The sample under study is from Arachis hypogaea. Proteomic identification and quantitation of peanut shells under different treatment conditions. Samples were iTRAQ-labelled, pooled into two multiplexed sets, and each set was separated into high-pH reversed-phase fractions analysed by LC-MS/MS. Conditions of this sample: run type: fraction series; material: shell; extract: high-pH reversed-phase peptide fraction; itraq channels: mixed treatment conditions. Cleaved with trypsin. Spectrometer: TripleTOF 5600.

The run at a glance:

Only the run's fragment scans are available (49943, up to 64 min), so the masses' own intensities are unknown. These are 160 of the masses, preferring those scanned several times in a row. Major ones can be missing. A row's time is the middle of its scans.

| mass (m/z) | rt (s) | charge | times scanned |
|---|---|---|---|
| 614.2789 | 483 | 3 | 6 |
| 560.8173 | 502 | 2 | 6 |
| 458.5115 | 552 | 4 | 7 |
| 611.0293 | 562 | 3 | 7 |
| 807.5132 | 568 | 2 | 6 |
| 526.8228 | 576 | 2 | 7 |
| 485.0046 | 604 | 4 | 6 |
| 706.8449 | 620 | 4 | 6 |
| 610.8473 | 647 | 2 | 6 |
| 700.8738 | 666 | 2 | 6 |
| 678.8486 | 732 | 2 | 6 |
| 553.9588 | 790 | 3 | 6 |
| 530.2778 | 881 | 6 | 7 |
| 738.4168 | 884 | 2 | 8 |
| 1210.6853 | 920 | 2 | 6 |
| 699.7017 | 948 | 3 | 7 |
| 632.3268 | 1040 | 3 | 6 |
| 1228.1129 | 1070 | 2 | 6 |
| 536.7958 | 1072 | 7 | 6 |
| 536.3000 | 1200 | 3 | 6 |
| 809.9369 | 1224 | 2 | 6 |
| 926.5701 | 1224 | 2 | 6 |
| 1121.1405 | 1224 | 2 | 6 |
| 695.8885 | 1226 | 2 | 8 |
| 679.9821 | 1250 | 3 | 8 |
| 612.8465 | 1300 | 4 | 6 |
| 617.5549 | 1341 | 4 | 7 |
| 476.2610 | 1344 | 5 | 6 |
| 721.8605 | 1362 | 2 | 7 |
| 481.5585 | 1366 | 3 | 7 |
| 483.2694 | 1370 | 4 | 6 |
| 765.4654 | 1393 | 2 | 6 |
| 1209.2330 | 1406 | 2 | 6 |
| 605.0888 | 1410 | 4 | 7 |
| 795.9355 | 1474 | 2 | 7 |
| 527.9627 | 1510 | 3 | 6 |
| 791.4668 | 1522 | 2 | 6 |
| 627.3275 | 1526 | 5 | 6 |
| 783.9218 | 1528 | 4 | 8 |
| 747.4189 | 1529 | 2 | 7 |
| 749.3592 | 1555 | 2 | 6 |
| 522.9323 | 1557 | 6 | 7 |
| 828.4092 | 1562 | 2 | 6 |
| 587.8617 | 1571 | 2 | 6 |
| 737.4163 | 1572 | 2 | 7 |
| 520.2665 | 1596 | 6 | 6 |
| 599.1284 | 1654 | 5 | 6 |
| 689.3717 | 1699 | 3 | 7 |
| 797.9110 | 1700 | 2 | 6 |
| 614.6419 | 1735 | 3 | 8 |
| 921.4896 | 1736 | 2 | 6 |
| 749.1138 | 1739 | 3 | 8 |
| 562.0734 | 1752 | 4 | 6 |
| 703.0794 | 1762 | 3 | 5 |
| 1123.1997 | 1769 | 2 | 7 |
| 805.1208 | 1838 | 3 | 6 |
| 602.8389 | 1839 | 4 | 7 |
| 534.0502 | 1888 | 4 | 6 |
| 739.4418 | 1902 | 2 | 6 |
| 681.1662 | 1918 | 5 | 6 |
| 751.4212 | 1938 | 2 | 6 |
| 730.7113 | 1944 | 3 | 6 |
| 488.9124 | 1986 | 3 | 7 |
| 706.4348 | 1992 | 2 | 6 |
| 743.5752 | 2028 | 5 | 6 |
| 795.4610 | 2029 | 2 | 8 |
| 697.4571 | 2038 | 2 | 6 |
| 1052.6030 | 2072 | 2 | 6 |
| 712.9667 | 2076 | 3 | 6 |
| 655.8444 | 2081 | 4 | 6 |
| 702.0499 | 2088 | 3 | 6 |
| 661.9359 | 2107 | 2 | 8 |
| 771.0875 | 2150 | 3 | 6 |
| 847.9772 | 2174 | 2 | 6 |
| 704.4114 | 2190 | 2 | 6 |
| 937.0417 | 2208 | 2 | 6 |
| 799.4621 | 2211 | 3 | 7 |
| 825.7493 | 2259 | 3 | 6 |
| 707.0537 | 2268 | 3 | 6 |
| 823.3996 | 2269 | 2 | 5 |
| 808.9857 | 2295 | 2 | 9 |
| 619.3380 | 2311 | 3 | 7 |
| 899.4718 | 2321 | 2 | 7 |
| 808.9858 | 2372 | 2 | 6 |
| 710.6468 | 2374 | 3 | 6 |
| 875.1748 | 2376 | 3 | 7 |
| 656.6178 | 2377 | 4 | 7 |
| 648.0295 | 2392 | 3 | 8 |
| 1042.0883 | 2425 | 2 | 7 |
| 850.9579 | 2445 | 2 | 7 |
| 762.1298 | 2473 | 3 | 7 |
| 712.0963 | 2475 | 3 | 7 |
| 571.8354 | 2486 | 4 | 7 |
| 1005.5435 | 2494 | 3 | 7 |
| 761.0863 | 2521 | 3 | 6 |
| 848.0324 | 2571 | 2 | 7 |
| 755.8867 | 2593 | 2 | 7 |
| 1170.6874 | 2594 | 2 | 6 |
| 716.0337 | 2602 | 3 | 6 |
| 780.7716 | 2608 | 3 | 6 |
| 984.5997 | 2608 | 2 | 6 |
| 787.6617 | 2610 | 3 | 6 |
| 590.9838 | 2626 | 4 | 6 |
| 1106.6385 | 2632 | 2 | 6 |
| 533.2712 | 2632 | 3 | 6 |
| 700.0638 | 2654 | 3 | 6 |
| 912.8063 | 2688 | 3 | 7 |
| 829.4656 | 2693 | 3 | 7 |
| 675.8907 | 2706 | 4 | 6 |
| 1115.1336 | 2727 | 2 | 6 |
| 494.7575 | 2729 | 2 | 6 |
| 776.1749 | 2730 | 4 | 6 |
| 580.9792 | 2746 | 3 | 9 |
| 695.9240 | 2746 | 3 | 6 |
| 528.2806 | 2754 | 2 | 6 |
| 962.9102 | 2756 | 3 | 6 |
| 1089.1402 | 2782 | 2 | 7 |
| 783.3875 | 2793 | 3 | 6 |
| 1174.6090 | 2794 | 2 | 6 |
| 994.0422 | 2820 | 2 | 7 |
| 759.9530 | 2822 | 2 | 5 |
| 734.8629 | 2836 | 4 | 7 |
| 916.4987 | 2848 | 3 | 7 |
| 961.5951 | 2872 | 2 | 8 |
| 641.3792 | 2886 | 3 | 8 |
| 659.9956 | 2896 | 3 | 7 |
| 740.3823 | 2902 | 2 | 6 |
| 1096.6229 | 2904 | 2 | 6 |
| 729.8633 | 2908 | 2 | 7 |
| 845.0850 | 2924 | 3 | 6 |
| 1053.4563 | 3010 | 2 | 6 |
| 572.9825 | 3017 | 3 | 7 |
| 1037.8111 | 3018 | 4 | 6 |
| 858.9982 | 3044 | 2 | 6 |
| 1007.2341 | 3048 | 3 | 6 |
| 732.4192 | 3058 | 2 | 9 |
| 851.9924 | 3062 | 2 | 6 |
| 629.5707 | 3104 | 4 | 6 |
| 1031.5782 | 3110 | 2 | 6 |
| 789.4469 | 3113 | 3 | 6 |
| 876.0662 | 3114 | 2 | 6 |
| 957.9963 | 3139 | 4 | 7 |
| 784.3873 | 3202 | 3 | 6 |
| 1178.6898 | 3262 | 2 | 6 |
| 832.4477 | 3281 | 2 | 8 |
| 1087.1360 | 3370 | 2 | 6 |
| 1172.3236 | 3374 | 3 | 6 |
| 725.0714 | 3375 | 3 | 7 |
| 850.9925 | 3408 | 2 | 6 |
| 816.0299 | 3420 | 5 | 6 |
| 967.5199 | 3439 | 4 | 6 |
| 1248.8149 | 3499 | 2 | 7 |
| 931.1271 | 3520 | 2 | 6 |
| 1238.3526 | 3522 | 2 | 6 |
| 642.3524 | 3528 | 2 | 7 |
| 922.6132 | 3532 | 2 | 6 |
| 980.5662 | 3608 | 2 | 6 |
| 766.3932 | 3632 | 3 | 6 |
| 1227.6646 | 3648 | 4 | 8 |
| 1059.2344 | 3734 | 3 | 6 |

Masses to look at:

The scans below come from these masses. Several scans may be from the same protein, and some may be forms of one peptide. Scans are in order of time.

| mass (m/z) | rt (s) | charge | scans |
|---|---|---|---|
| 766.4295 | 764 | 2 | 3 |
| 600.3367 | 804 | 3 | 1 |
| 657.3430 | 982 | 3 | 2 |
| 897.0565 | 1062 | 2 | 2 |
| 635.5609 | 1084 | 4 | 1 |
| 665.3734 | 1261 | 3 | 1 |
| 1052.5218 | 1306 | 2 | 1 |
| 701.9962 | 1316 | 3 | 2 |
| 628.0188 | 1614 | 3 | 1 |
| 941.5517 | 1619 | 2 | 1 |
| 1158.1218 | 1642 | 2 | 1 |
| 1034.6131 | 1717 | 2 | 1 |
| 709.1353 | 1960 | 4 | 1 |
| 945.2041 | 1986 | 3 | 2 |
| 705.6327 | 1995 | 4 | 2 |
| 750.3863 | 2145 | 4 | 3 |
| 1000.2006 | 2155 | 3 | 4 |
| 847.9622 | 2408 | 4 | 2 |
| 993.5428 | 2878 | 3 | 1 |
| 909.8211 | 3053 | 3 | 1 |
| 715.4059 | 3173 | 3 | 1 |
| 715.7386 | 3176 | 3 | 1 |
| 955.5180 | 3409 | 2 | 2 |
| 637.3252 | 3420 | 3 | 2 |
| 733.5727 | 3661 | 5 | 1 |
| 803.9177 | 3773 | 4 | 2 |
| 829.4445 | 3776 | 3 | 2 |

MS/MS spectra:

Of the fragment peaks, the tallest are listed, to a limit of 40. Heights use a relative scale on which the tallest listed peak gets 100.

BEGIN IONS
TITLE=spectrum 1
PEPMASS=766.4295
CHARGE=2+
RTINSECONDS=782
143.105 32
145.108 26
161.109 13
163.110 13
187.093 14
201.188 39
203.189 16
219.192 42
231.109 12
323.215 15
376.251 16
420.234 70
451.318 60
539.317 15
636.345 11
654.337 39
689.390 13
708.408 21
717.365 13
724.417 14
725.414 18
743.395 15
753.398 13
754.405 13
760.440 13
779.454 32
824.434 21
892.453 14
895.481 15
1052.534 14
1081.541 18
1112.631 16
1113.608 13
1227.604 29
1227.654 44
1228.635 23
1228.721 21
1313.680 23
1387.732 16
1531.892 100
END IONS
Top hit: [iTRAQ8plex]-DFSVAAGEK[iTRAQ8plex] - 0.99
Fragment assignments:
420.234  b1+
451.318  y1+
539.317  a2+
654.337  b3+
708.408  y4+
725.414  a4+
753.398  b4+
779.454  y5+
824.434  b5+
895.481  b6+
1081.541  b8+
1112.631  y8+

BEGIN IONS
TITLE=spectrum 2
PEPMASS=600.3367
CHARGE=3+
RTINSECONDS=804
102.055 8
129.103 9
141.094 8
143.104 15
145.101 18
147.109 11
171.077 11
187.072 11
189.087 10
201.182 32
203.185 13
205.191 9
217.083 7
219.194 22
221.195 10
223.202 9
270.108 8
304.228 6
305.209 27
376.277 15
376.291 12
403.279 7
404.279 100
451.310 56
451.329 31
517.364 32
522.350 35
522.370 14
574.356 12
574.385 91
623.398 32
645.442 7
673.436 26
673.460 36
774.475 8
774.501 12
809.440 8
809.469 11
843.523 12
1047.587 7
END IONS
Top hit: [iTRAQ8plex]-VIGVTSEGETAK[iTRAQ8plex] - 0.99
Fragment assignments:
102.055  imm E
171.077  internal-TS-H2O
187.072  internal-EG
189.087  internal-TS
217.083  internal-SE
305.209  whole tag
376.291  a1+
404.279  b1+
451.310  y1+
517.364  b2+
522.350  y2+
574.385  b3+
623.398  y3+
673.460  b4+
774.501  b5+
809.469  y5+
843.523  b6-H2O+
1047.587  b8+

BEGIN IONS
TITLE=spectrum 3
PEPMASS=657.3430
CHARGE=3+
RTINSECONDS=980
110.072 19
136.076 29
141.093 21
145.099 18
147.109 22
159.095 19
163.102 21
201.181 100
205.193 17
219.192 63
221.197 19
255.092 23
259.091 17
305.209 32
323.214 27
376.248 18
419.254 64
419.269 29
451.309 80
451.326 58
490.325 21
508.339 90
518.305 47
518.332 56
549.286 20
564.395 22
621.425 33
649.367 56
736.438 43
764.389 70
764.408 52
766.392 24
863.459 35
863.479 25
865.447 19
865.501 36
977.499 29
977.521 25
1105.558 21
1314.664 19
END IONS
Top hit: [iTRAQ8plex]-NVMDVNQEDIGK[iTRAQ8plex] - 0.99
Fragment assignments:
419.254  b1+
451.326  y1+
490.325  a2+
508.339  y2+
518.332  b2+
621.425  y3+
649.367  b3+
736.438  y4+
764.389  b4+
863.459  b5+
865.501  y5+
977.499  b6+
1105.558  b7+

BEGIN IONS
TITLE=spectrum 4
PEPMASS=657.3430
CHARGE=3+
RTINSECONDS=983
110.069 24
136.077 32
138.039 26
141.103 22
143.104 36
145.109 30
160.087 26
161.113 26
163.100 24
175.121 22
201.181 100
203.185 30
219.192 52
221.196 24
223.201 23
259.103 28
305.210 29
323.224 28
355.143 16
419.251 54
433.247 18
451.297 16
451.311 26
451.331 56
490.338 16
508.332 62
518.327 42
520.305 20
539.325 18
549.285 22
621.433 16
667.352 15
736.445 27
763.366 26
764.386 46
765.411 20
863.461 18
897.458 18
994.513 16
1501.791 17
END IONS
Same precursor as scan 3 and at about the same time. The peaks in common include scan 3's b1+, b2+, b4+, b5+, y2+, y3+ and y4+.
Top hit: [iTRAQ8plex]-NVMDVNQEDIGK[iTRAQ8plex] - 0.99
Fragment assignments:
305.210  whole tag
419.251  b1+
433.247  y5++
451.311  y1+
490.338  a2+
508.332  y2+
518.327  b2+
621.433  y3+
736.445  y4+
764.386  b4+
863.461  b5+

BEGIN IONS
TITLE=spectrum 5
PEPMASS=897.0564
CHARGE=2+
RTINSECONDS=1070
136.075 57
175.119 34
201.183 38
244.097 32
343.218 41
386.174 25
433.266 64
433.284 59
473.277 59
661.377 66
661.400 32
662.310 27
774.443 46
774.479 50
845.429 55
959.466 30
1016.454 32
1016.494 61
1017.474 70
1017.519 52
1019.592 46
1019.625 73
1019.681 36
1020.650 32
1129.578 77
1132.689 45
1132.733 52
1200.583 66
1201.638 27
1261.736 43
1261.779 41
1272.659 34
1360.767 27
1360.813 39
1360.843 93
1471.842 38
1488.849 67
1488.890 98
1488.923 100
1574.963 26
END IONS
Top hit: [iTRAQ8plex]-QVEIPFK[iTRAQ8plex]PAR - 0.98
Fragment assignments:
175.119  y1+
433.266  b1+
661.377  b3+
774.479  b4+
1019.625  y6+
1132.733  y7+
1261.736  y8+
1360.813  y9+

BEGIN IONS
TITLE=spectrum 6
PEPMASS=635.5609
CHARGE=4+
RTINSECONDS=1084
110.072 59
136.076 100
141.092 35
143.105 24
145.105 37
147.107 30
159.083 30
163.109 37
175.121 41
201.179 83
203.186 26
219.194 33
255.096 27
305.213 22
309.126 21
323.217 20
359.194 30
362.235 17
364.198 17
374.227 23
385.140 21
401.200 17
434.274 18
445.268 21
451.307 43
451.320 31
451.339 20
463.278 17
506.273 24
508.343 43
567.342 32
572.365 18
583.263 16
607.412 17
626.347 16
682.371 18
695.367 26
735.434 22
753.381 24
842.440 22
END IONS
Top hit: [iTRAQ8plex]-GTYSFYC[Carbamidomethyl]APHQGAGMVGK[iTRAQ8plex] - 0.90
Fragment assignments:
110.072  imm H
136.076  imm Y
305.213  whole tag
362.235  b1+
445.268  b2-H2O+
451.320  y1+
463.278  b2+
508.343  y2+
607.412  y3+
626.347  b3+
695.367  b4-H2O+
842.440  b5-H2O+

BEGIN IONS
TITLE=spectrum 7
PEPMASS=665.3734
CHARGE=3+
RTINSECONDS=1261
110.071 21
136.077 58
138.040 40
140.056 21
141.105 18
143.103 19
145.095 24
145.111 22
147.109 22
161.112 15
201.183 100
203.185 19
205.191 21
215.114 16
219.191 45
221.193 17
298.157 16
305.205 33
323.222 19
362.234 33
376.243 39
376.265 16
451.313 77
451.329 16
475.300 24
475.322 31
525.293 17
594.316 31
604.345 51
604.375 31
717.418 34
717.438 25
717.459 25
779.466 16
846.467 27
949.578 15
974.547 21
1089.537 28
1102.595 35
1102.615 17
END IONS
Top hit: [iTRAQ8plex]-AVELEQAGIEAQK[iTRAQ8plex] - 0.99
Fragment assignments:
376.243  b1+
451.313  y1+
475.322  b2+
717.438  b4+
779.466  y4+
949.578  y6+
974.547  b6+
1102.595  b8+

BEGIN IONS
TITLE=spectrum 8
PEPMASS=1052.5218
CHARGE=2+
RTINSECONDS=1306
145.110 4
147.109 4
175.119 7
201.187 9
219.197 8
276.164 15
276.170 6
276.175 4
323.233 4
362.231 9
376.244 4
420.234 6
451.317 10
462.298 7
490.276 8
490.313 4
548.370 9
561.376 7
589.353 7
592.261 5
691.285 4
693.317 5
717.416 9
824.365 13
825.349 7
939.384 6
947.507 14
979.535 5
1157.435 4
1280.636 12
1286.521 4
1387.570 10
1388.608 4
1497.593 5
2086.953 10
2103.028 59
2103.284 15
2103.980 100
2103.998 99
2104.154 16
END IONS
Top hit: [iTRAQ8plex]-GQVQTEFADMTSNDTR - 0.99
Fragment assignments:
175.119  y1+
276.164  y2+
362.231  b1+
462.298  a2+
561.376  a3+
589.353  b3+
592.261  y5+
693.317  y6+
717.416  b4+
824.365  y7+
939.384  y8+
947.507  b6+
1280.636  b9+
1286.521  y11+
1387.570  y12+
1497.593  y13-H2O+
2103.980  parent+

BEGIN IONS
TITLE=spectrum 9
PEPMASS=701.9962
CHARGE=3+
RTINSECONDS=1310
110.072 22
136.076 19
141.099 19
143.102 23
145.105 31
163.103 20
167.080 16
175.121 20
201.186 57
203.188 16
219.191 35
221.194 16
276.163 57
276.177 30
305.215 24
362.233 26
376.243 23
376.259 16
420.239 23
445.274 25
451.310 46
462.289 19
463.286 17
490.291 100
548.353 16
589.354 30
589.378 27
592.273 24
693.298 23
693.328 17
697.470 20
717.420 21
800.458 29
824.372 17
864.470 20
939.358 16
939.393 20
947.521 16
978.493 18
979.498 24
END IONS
The same neutral mass as scan 8, in a different charge state and at about the same time. Shared peaks include scan 8's b4+, b6+, y1+, y2+, y5+, y6+, y7+ and y8+.
Top hit: [iTRAQ8plex]-GQVQTEFADMTSNDTR - 0.99
Fragment assignments:
175.121  y1+
276.163  y2+
305.215  whole tag
362.233  b1+
490.291  b2+
589.354  b3+
592.273  y5+
693.328  y6+
717.420  b4+
800.458  b5-H2O+
824.372  y7+
939.393  y8+
947.521  b6+

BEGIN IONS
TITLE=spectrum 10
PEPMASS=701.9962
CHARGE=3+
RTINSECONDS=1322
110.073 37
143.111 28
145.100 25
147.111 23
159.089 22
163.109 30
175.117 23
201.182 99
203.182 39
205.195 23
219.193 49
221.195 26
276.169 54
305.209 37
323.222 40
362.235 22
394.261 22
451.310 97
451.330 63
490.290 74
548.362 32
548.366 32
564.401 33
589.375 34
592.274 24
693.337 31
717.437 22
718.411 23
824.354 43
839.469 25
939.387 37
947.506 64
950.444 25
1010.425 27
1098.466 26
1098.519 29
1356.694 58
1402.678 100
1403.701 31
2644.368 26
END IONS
Same precursor as scan 9 and at about the same time. The peaks in common include that scan's b1+, b2+, b6+, y1+, y2+, y5+, y7+ and y8+.
Top hit: [iTRAQ8plex]-GQVQTEFADMTSNDTR - 0.99
Fragment assignments:
175.117  y1+
276.169  y2+
362.235  b1+
490.290  b2+
592.274  y5+
824.354  y7+
939.387  y8+
947.506  b6+
1010.425  y9+

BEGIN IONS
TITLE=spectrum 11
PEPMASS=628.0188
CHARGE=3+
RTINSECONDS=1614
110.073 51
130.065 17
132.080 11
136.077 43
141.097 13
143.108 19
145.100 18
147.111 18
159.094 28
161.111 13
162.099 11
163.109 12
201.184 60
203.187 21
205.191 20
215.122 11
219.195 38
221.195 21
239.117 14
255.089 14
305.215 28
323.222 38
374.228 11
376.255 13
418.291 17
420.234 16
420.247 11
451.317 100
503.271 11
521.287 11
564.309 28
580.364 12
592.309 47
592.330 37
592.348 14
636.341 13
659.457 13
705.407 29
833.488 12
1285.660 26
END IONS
Top hit: [iTRAQ8plex]-DTAIQQIVEEK[iTRAQ8plex] - 0.99
Fragment assignments:
305.215  whole tag
420.234  b1+
451.317  y1+
503.271  b2-H2O+
521.287  b2+
580.364  y2+
592.330  b3+
705.407  b4+

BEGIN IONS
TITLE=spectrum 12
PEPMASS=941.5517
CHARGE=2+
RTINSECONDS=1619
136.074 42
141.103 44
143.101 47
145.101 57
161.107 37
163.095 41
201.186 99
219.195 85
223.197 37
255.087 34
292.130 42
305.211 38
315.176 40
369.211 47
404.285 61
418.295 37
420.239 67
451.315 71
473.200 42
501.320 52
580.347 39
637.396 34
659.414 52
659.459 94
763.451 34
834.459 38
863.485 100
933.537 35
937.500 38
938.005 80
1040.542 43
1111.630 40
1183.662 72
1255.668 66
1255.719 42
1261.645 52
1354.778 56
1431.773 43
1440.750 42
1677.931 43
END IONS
Top hit: [iTRAQ8plex]-DTAIQQIVEEK[iTRAQ8plex] - 0.50 or [iTRAQ8plex]-LIRMNSPEWK[iTRAQ8plex] - 0.20
Fragment assignments under the best match:
305.211  whole tag
420.239  b1+
451.315  y1+
1431.773  b10+

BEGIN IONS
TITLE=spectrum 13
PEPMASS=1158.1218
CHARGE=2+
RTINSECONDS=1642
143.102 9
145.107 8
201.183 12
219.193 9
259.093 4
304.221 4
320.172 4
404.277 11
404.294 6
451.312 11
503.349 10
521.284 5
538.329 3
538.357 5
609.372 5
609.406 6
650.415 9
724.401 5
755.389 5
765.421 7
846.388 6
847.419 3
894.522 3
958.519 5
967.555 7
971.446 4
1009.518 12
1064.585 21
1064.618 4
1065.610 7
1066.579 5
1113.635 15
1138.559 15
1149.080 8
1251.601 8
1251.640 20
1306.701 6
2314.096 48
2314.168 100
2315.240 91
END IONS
Top hit: [iTRAQ8plex]-VVFDEDEIPSGVDASK[iTRAQ8plex] - 0.99
Fragment assignments:
404.277  b1+
451.312  y1+
503.349  b2+
538.357  y2+
650.415  b3+
724.401  y4+
967.555  y7+
1009.518  b6+
1064.585  y8+
1138.559  b7+
1251.640  b8+
1306.701  y10+

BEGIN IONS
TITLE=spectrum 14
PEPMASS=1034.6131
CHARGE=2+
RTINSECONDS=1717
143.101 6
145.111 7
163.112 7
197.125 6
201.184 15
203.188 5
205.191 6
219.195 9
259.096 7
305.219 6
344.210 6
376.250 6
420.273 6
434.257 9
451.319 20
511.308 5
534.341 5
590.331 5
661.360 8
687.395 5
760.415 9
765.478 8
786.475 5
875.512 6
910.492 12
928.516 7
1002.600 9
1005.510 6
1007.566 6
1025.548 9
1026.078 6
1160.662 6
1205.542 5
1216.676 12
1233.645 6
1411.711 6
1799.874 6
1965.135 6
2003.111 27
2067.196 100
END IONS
Top hit: no peptide assigned

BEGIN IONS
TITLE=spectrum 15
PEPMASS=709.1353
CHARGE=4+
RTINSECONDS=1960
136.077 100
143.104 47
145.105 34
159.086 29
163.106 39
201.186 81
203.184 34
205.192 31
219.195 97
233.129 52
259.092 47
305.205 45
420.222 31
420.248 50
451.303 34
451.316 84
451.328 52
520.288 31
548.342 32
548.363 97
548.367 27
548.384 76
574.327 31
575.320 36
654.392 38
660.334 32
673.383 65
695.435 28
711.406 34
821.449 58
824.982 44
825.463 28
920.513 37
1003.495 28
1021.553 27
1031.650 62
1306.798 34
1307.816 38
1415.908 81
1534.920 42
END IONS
Top hit: [iTRAQ8plex]-K[iTRAQ8plex]FFIYVQNYEETDPK[iTRAQ8plex] - 0.90
Fragment assignments:
136.077  imm Y
451.316  y1+
548.367  y2+
654.392  b5++
824.982  b8++
1031.650  b3+
1534.920  b7+

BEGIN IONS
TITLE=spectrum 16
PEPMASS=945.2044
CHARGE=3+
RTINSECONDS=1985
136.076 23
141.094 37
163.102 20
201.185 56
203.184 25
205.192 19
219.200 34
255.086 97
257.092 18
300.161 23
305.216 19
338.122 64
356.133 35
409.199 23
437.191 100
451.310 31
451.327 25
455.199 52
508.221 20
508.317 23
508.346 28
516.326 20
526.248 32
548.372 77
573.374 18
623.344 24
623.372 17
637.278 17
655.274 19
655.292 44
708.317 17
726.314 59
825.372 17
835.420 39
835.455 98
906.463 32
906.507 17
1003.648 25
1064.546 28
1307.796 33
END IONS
Top hit: [iTRAQ8plex]-K[iTRAQ8plex]FFIYVQNYEETDPK[iTRAQ8plex] - 0.90
Fragment assignments:
136.076  imm Y
451.310  y1+
516.326  b3++
548.372  y2+
906.507  b9++
1003.648  a3+
1307.796  b5+

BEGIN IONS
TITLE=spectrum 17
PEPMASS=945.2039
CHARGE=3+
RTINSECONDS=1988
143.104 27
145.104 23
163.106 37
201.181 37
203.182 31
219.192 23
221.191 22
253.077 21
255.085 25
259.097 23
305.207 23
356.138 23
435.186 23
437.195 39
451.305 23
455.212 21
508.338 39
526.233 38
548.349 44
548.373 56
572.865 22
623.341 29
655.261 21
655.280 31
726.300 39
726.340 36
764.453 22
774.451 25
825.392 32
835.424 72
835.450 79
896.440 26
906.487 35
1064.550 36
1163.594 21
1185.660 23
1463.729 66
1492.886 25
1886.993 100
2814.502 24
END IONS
Top hit: [iTRAQ8plex]-K[iTRAQ8plex]FFIYVQNYEETDPK[iTRAQ8plex] - 0.60 or [iTRAQ8plex]-VGMTC[Carbamidomethyl]EGC[Carbamidomethyl]VGAVK[iTRAQ8plex]RVLGK[iTRAQ8plex] - 0.05
Fragment assignments under the best match:
548.373  y2+
572.865  b4++
764.453  y4+

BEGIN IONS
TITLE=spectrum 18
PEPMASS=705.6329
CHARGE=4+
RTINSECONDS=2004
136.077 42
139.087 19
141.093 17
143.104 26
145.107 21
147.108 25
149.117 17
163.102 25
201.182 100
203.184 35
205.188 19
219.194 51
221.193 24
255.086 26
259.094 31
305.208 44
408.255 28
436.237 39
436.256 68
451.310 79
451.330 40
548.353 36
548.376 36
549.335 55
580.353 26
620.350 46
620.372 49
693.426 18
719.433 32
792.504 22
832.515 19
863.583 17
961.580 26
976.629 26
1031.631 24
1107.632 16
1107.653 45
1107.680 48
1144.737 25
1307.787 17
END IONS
Top hit: [iTRAQ8plex]-K[iTRAQ8plex]FFIYVQNYEESDPK[iTRAQ8plex] - 0.90
Fragment assignments:
136.077  imm Y
305.208  whole tag
451.310  y1+
548.376  y2+
1031.631  b3+
1144.737  b4+
1307.787  b5+

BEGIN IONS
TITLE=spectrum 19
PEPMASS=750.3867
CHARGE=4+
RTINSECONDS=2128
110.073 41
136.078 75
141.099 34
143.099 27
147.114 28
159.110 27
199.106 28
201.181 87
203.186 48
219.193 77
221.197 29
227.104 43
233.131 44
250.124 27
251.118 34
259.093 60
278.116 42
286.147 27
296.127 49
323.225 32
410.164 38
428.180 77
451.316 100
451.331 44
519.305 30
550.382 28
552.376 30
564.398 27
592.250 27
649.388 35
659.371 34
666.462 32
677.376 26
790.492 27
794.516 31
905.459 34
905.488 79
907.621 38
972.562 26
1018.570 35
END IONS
Top hit: [iTRAQ8plex]-VDGTVEIPYISDENAGEDPELK[iTRAQ8plex] - 0.90
Fragment assignments:
136.078  imm Y
451.316  y1+
519.305  b2+
564.398  y2+
659.371  b4-H2O+
677.376  b4+
790.492  y4+
905.488  b6+
1018.570  b7+

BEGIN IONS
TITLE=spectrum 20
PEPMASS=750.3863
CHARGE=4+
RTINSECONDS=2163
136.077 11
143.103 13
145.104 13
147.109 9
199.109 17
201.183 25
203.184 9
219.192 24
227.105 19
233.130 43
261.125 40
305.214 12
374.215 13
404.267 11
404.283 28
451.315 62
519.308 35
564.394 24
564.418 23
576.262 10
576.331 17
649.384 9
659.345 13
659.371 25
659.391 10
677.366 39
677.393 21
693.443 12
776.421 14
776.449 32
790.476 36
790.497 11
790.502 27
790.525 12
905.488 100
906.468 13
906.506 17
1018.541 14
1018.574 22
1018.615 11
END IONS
The same precursor as scan 19. Shared peaks include that scan's b2+, b4+, b6+, b7+, y1+, y2+ and y4+.
Top hit: [iTRAQ8plex]-VDGTVEIPYISDENAGEDPELK[iTRAQ8plex] - 0.99
Fragment assignments:
136.077  imm Y
233.130  internal-PY-CO
261.125  internal-PY
305.214  whole tag
404.283  b1+
451.315  y1+
519.308  b2+
564.394  y2+
576.262  internal-PYISD
576.331  b3+
649.384  a4+
659.371  b4-H2O+
677.366  b4+
693.443  y3+
776.449  b5+
790.497  y4+
905.488  b6+
1018.574  b7+

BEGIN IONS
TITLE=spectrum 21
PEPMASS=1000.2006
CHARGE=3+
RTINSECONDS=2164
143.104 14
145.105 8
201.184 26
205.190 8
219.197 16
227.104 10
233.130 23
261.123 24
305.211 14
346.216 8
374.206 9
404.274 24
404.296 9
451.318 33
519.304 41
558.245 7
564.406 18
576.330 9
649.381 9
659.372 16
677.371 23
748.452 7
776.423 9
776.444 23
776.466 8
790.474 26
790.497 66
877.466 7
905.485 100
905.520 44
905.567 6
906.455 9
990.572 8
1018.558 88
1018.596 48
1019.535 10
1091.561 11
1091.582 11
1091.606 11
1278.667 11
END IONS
The same neutral mass as scan 19, in a different charge state. The peaks in common include scan 19's b2+, b4+, b6+, b7+, y1+, y2+ and y4+.
Top hit: [iTRAQ8plex]-VDGTVEIPYISDENAGEDPELK[iTRAQ8plex] - 0.99
Fragment assignments:
227.104  internal-PE
261.123  internal-PY
305.211  whole tag
374.206  internal-IPY
404.274  b1+
451.318  y1+
519.304  b2+
564.406  y2+
576.330  b3+
649.381  a4+
659.372  b4-H2O+
677.371  b4+
748.452  a5+
776.444  b5+
790.497  y4+
905.485  b6+
905.520  y5+
990.572  a7+
1018.558  b7+
1091.582  y7+
1278.667  b9+

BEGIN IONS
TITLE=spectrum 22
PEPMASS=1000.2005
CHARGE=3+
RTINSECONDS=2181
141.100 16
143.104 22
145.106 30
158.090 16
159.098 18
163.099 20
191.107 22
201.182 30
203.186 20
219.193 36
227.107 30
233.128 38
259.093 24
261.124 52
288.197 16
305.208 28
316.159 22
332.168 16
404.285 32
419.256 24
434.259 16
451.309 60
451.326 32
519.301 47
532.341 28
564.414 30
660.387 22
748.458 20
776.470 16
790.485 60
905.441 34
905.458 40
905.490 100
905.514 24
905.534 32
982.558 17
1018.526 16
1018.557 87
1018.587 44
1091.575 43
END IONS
The same precursor as scan 21 and at about the same time. Shared peaks include that scan's b2+, b6+, y1+, y2+, y4+, y5+ and y7+.
Top hit: [iTRAQ8plex]-VDGTVEIPYISDENAGEDPELK[iTRAQ8plex] - 0.90
Fragment assignments:
404.285  b1+
451.326  y1+
519.301  b2+
564.414  y2+
790.485  y4+
905.490  b6+
905.534  y5+
1018.587  b7+
1091.575  y7+

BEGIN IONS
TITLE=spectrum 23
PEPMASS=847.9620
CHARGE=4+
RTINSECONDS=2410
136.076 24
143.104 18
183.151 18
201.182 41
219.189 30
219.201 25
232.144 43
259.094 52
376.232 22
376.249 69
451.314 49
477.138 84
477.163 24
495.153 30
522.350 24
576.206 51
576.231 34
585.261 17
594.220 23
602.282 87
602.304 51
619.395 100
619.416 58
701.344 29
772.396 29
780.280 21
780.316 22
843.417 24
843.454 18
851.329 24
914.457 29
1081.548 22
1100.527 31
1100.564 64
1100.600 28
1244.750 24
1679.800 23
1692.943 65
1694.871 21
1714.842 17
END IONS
Top hit: [iTRAQ8plex]-APYTTDGATQGPILFSSLATSTDAVPAK[iTRAQ8plex] - 0.60
Fragment assignments:
136.076  imm Y
376.249  b1+
451.314  y1+
522.350  y2+
619.416  y3+
843.454  parent-H2O++++
1081.548  b8+

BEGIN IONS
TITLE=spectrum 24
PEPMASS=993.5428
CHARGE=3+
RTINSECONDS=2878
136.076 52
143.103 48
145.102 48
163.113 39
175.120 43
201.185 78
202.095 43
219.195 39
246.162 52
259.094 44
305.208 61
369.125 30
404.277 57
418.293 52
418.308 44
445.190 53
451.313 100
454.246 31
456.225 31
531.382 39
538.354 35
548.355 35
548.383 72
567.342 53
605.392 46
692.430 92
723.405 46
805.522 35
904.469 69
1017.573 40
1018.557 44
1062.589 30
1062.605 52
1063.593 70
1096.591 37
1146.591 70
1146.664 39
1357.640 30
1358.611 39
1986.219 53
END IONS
Top hit: [iTRAQ8plex]-VYSSYLELNLSDVEPC[Carbamidomethyl]ISGPK[iTRAQ8plex] - 0.99
Fragment assignments:
136.076  imm Y
404.277  b1+
451.313  y1+
567.342  b2+
605.392  y3+
692.430  y4+
723.405  b4-H2O+
805.522  y5+
904.469  b5+
1017.573  b6+
1062.589  y7+
1146.591  b7+

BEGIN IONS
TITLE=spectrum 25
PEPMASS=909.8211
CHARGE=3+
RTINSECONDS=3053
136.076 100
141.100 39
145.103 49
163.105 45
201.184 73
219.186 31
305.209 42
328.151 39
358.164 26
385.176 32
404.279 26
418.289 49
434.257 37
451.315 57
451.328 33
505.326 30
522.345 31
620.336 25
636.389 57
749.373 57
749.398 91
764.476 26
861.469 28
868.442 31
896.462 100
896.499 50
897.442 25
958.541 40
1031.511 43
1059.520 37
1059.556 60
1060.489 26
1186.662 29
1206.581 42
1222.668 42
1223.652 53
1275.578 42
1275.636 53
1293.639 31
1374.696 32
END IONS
Top hit: [iTRAQ8plex]-LSEDFYFSVLPTEMQNAK[iTRAQ8plex] - 0.99
Fragment assignments:
136.076  imm Y
305.209  whole tag
328.151  internal-PTE
418.289  b1+
451.315  y1+
505.326  b2+
522.345  y2+
636.389  y3+
749.398  b4+
896.462  b5+
1059.520  b6+
1206.581  b7+
1275.636  b8-H2O+
1293.639  b8+
1374.696  b9-H2O+

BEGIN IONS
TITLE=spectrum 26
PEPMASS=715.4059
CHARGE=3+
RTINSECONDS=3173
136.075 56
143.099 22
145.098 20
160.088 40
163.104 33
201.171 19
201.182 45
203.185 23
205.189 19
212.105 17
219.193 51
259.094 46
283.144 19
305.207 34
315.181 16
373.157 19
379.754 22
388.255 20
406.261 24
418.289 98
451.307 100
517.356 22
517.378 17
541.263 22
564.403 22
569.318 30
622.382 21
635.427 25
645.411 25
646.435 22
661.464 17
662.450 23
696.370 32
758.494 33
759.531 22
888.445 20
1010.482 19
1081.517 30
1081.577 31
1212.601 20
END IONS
Top hit: [iTRAQ8plex]-LVQFIDSYDPPLK[iTRAQ8plex] as its M+1 isotope - 0.85
Fragment assignments:
136.075  imm Y
305.207  whole tag
379.754  y4++
418.289  b1+
451.307  y1+
517.356  b2+
645.411  b3+
758.494  y4+

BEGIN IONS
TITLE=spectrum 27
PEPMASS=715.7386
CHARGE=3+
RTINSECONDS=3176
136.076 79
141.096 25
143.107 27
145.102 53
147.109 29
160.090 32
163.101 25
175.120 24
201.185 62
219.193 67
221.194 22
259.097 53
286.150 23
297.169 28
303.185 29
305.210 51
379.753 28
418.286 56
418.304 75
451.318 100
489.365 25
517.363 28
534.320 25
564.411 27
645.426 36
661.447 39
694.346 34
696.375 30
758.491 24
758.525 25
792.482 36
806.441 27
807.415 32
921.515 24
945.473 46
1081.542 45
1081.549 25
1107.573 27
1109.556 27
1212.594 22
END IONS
Top hit: [iTRAQ8plex]-QTNTLPHRSGLSFAVGR - 0.20 or [iTRAQ8plex]-LYDADQAMLIALAK[iTRAQ8plex] as its M+1 isotope - 0.20
Fragment assignments under the best match:
175.120  y1+
305.210  whole tag
534.320  b2+
806.441  y8+

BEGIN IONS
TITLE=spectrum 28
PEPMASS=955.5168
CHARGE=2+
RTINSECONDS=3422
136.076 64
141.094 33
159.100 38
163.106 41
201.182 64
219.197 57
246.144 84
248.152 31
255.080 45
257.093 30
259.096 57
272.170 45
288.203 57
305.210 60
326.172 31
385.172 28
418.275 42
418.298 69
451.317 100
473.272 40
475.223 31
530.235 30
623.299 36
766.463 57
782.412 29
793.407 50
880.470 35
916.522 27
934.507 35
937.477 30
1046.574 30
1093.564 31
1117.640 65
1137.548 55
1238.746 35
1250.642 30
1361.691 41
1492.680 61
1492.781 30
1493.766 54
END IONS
Top hit: [iTRAQ8plex]-LMEDTENLLMQIR - 0.99
Fragment assignments:
288.203  y2+
418.298  b1+
793.407  b4+
1137.548  b7+
1250.642  b8+
1361.691  y11+

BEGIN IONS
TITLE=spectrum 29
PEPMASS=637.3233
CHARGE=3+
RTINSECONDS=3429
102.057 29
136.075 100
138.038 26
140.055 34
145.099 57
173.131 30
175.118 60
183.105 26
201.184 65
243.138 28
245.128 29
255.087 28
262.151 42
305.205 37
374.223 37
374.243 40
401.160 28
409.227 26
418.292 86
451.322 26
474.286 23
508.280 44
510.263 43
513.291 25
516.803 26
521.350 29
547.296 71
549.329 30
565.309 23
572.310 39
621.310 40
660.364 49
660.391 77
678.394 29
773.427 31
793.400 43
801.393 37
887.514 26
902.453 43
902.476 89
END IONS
Top hit: [iTRAQ8plex]-LMEDTENLLMQIR - 0.99
Fragment assignments:
175.118  y1+
418.292  b1+
547.296  y4+
549.329  b2+
660.364  b3-H2O+
660.391  y5+
793.400  b4+
887.514  y7+

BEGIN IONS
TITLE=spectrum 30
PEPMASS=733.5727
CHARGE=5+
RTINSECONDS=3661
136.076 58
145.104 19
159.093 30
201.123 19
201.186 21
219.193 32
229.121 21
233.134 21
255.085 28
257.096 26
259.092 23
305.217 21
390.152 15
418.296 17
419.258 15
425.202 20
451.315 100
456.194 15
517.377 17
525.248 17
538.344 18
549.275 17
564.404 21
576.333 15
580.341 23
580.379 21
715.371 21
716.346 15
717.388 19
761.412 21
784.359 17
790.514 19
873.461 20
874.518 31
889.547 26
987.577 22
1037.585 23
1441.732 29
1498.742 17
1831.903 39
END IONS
Top hit: [iTRAQ8plex]-RDPAEIPWGDFGADFVVESSGVFTTVEK[iTRAQ8plex] - 0.60
Fragment assignments:
159.093  imm W
451.315  y1+
576.333  b2+
873.461  b5+
1441.732  b10+
1831.903  b14+

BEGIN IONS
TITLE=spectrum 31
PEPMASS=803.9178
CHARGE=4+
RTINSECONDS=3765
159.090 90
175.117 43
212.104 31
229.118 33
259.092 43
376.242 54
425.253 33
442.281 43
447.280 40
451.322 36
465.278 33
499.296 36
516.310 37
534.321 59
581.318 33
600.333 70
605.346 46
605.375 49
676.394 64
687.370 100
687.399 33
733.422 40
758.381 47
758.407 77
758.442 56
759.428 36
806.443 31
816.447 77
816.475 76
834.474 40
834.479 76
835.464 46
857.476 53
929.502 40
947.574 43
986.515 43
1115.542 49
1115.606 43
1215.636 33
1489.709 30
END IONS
Top hit: [iTRAQ8plex]-AASAAGTIMTLSSWATSSVEEVASTGPGIR - 0.80 or [iTRAQ8plex]-ASAAAGTIMTLSSWATSSVEEVASTGPGIR - 0.10
Fragment assignments under the best match:
159.090  imm W
175.117  y1+
229.118  internal-VE
259.092  internal-EE
376.242  b1+
425.253  y4-NH3+
442.281  y4+
447.280  b2+
499.296  y5+
516.310  b3-H2O+
534.321  b3+
600.333  y6+
605.346  b4+
676.394  b5+
687.370  y7+
733.422  b6+
758.407  y8+
816.447  b7-H2O+
834.474  b7+
857.476  y9+
986.515  y10+
1115.542  y11+
1489.709  y15+

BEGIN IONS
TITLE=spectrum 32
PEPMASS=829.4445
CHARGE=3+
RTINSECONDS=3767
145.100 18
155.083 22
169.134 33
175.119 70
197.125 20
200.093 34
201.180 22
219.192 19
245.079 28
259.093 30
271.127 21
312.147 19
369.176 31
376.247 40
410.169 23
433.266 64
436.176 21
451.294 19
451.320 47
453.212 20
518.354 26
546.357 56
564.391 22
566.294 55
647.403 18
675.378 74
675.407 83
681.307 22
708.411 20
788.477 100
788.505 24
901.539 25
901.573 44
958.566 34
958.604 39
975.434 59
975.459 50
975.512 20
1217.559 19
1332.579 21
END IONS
Top hit: [iTRAQ8plex]-AGIELLGPVDEIFFDIYDR - 0.99
Fragment assignments:
155.083  internal-GP
175.119  y1+
245.079  internal-DE
369.176  internal-GPVD
376.247  b1+
410.169  internal-FFD
433.266  b2+
436.176  y3-NH3+
453.212  y3+
518.354  a3+
546.357  b3+
566.294  y4+
647.403  a4+
675.407  b4+
681.307  y5+
788.477  b5+
901.573  b6+
958.604  b7+
975.459  y7+

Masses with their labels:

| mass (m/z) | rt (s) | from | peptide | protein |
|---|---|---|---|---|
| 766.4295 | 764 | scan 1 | [iTRAQ8plex]-DFSVAAGEK[iTRAQ8plex] | Plastocyanin (A0A445BRM4) |
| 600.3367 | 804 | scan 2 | [iTRAQ8plex]-VIGVTSEGETAK[iTRAQ8plex] | Guanosine nucleotide diphosphate dissociation inhibitor (A0A445DN92) |
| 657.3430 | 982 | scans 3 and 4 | [iTRAQ8plex]-NVMDVNQEDIGK[iTRAQ8plex] | Agenet domain-containing protein (A0A444Z8R7) |
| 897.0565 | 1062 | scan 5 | [iTRAQ8plex]-QVEIPFK[iTRAQ8plex]PAR | Aconitate hydratase (A0A445E1C3) |
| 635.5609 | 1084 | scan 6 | [iTRAQ8plex]-GTYSFYC[Carbamidomethyl]APHQGAGMVGK[iTRAQ8plex] | Plastocyanin (A0A445BRM4) |
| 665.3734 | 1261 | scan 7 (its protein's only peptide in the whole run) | [iTRAQ8plex]-AVELEQAGIEAQK[iTRAQ8plex] | WEB family protein (A0A445D6Z3) (rests on one peptide) |
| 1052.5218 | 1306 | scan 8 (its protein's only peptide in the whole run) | [iTRAQ8plex]-GQVQTEFADMTSNDTR | Small-subunit processome Utp12 domain-containing protein (A0A445AWR4) (rests on one peptide) |
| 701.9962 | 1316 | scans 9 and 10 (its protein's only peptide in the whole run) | [iTRAQ8plex]-GQVQTEFADMTSNDTR | Small-subunit processome Utp12 domain-containing protein (A0A445AWR4) (rests on one peptide) |
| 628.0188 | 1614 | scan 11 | [iTRAQ8plex]-DTAIQQIVEEK[iTRAQ8plex] | NAB domain-containing protein (A0A445DUA0) |
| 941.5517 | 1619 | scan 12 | [iTRAQ8plex]-DTAIQQIVEEK[iTRAQ8plex] (uncertain) | NAB domain-containing protein (A0A445DUA0), if the peptide is right |
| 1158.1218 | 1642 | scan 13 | [iTRAQ8plex]-VVFDEDEIPSGVDASK[iTRAQ8plex] | a variant or close relative of Plastocyanin (A0A445BRM4) |
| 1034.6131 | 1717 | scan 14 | not assigned | - |
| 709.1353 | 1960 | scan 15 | [iTRAQ8plex]-K[iTRAQ8plex]FFIYVQNYEETDPK[iTRAQ8plex] | a variant or close relative of Guanosine nucleotide diphosphate dissociation inhibitor (A0A445DN92) |
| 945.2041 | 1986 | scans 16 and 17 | [iTRAQ8plex]-K[iTRAQ8plex]FFIYVQNYEETDPK[iTRAQ8plex] | a variant or close relative of Guanosine nucleotide diphosphate dissociation inhibitor (A0A445DN92) |
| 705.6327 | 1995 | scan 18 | [iTRAQ8plex]-K[iTRAQ8plex]FFIYVQNYEESDPK[iTRAQ8plex] | Guanosine nucleotide diphosphate dissociation inhibitor (A0A445DN92) |
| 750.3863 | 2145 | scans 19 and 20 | [iTRAQ8plex]-VDGTVEIPYISDENAGEDPELK[iTRAQ8plex] | a variant or close relative of Activator of Hsp90 ATPase AHSA1-like N-terminal domain-containing protein (A0A444YH54) |
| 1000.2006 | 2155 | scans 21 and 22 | [iTRAQ8plex]-VDGTVEIPYISDENAGEDPELK[iTRAQ8plex] | a variant or close relative of Activator of Hsp90 ATPase AHSA1-like N-terminal domain-containing protein (A0A444YH54) |
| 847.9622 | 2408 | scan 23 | [iTRAQ8plex]-APYTTDGATQGPILFSSLATSTDAVPAK[iTRAQ8plex] (uncertain) | Agenet domain-containing protein (A0A444Z8R7), if the peptide is right |
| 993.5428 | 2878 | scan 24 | [iTRAQ8plex]-VYSSYLELNLSDVEPC[Carbamidomethyl]ISGPK[iTRAQ8plex] | Aconitate hydratase (A0A445E1C3) |
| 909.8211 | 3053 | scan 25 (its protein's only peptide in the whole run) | [iTRAQ8plex]-LSEDFYFSVLPTEMQNAK[iTRAQ8plex] | Guanine nucleotide exchange factor SPIKE 1 (A0A444Z331) (rests on one peptide) |
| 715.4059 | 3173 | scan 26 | [iTRAQ8plex]-LVQFIDSYDPPLK[iTRAQ8plex] as its M+1 isotope | - |
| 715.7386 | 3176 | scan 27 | [iTRAQ8plex]-QTNTLPHRSGLSFAVGR (only a guess) | - |
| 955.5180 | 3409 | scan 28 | [iTRAQ8plex]-LMEDTENLLMQIR | NAB domain-containing protein (A0A445DUA0) |
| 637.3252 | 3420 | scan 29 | [iTRAQ8plex]-LMEDTENLLMQIR | NAB domain-containing protein (A0A445DUA0) |
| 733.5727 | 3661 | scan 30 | [iTRAQ8plex]-RDPAEIPWGDFGADFVVESSGVFTTVEK[iTRAQ8plex] (uncertain) | Glyceraldehyde-3-phosphate dehydrogenase (A0A444Y0K0), if the peptide is right |
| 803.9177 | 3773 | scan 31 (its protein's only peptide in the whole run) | [iTRAQ8plex]-AASAAGTIMTLSSWATSSVEEVASTGPGIR (uncertain) | (S)-2-hydroxy-acid oxidase (A0A445CHH2), if the peptide is right (rests on one peptide) |
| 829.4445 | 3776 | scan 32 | [iTRAQ8plex]-AGIELLGPVDEIFFDIYDR | Guanosine nucleotide diphosphate dissociation inhibitor (A0A445DN92) |

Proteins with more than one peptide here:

- Scans 1, 6 and 13: 3 peptides of Plastocyanin (Ahy_A08g037709, A0A445BRM4) or of its close relatives.
- Scans 2, 15, 16, 18 and 32: 4 peptides of Guanosine nucleotide diphosphate dissociation inhibitor (Ahy_A03g010704, A0A445DN92) or of its close relatives. Scan 17 may belong here too.
- Scans 5 and 24: 2 peptides of Aconitate hydratase (Ahy_A03g015651, A0A445E1C3). These scans cover residues 165-174 and 446-466 of its 986 residues.
- Scans 11, 28 and 29: 2 peptides of NAB domain-containing protein (Ahy_A03g012801, A0A445DUA0). These scans cover residues 414-424 and 722-734 of its 1275 residues. Scan 12 may belong here too.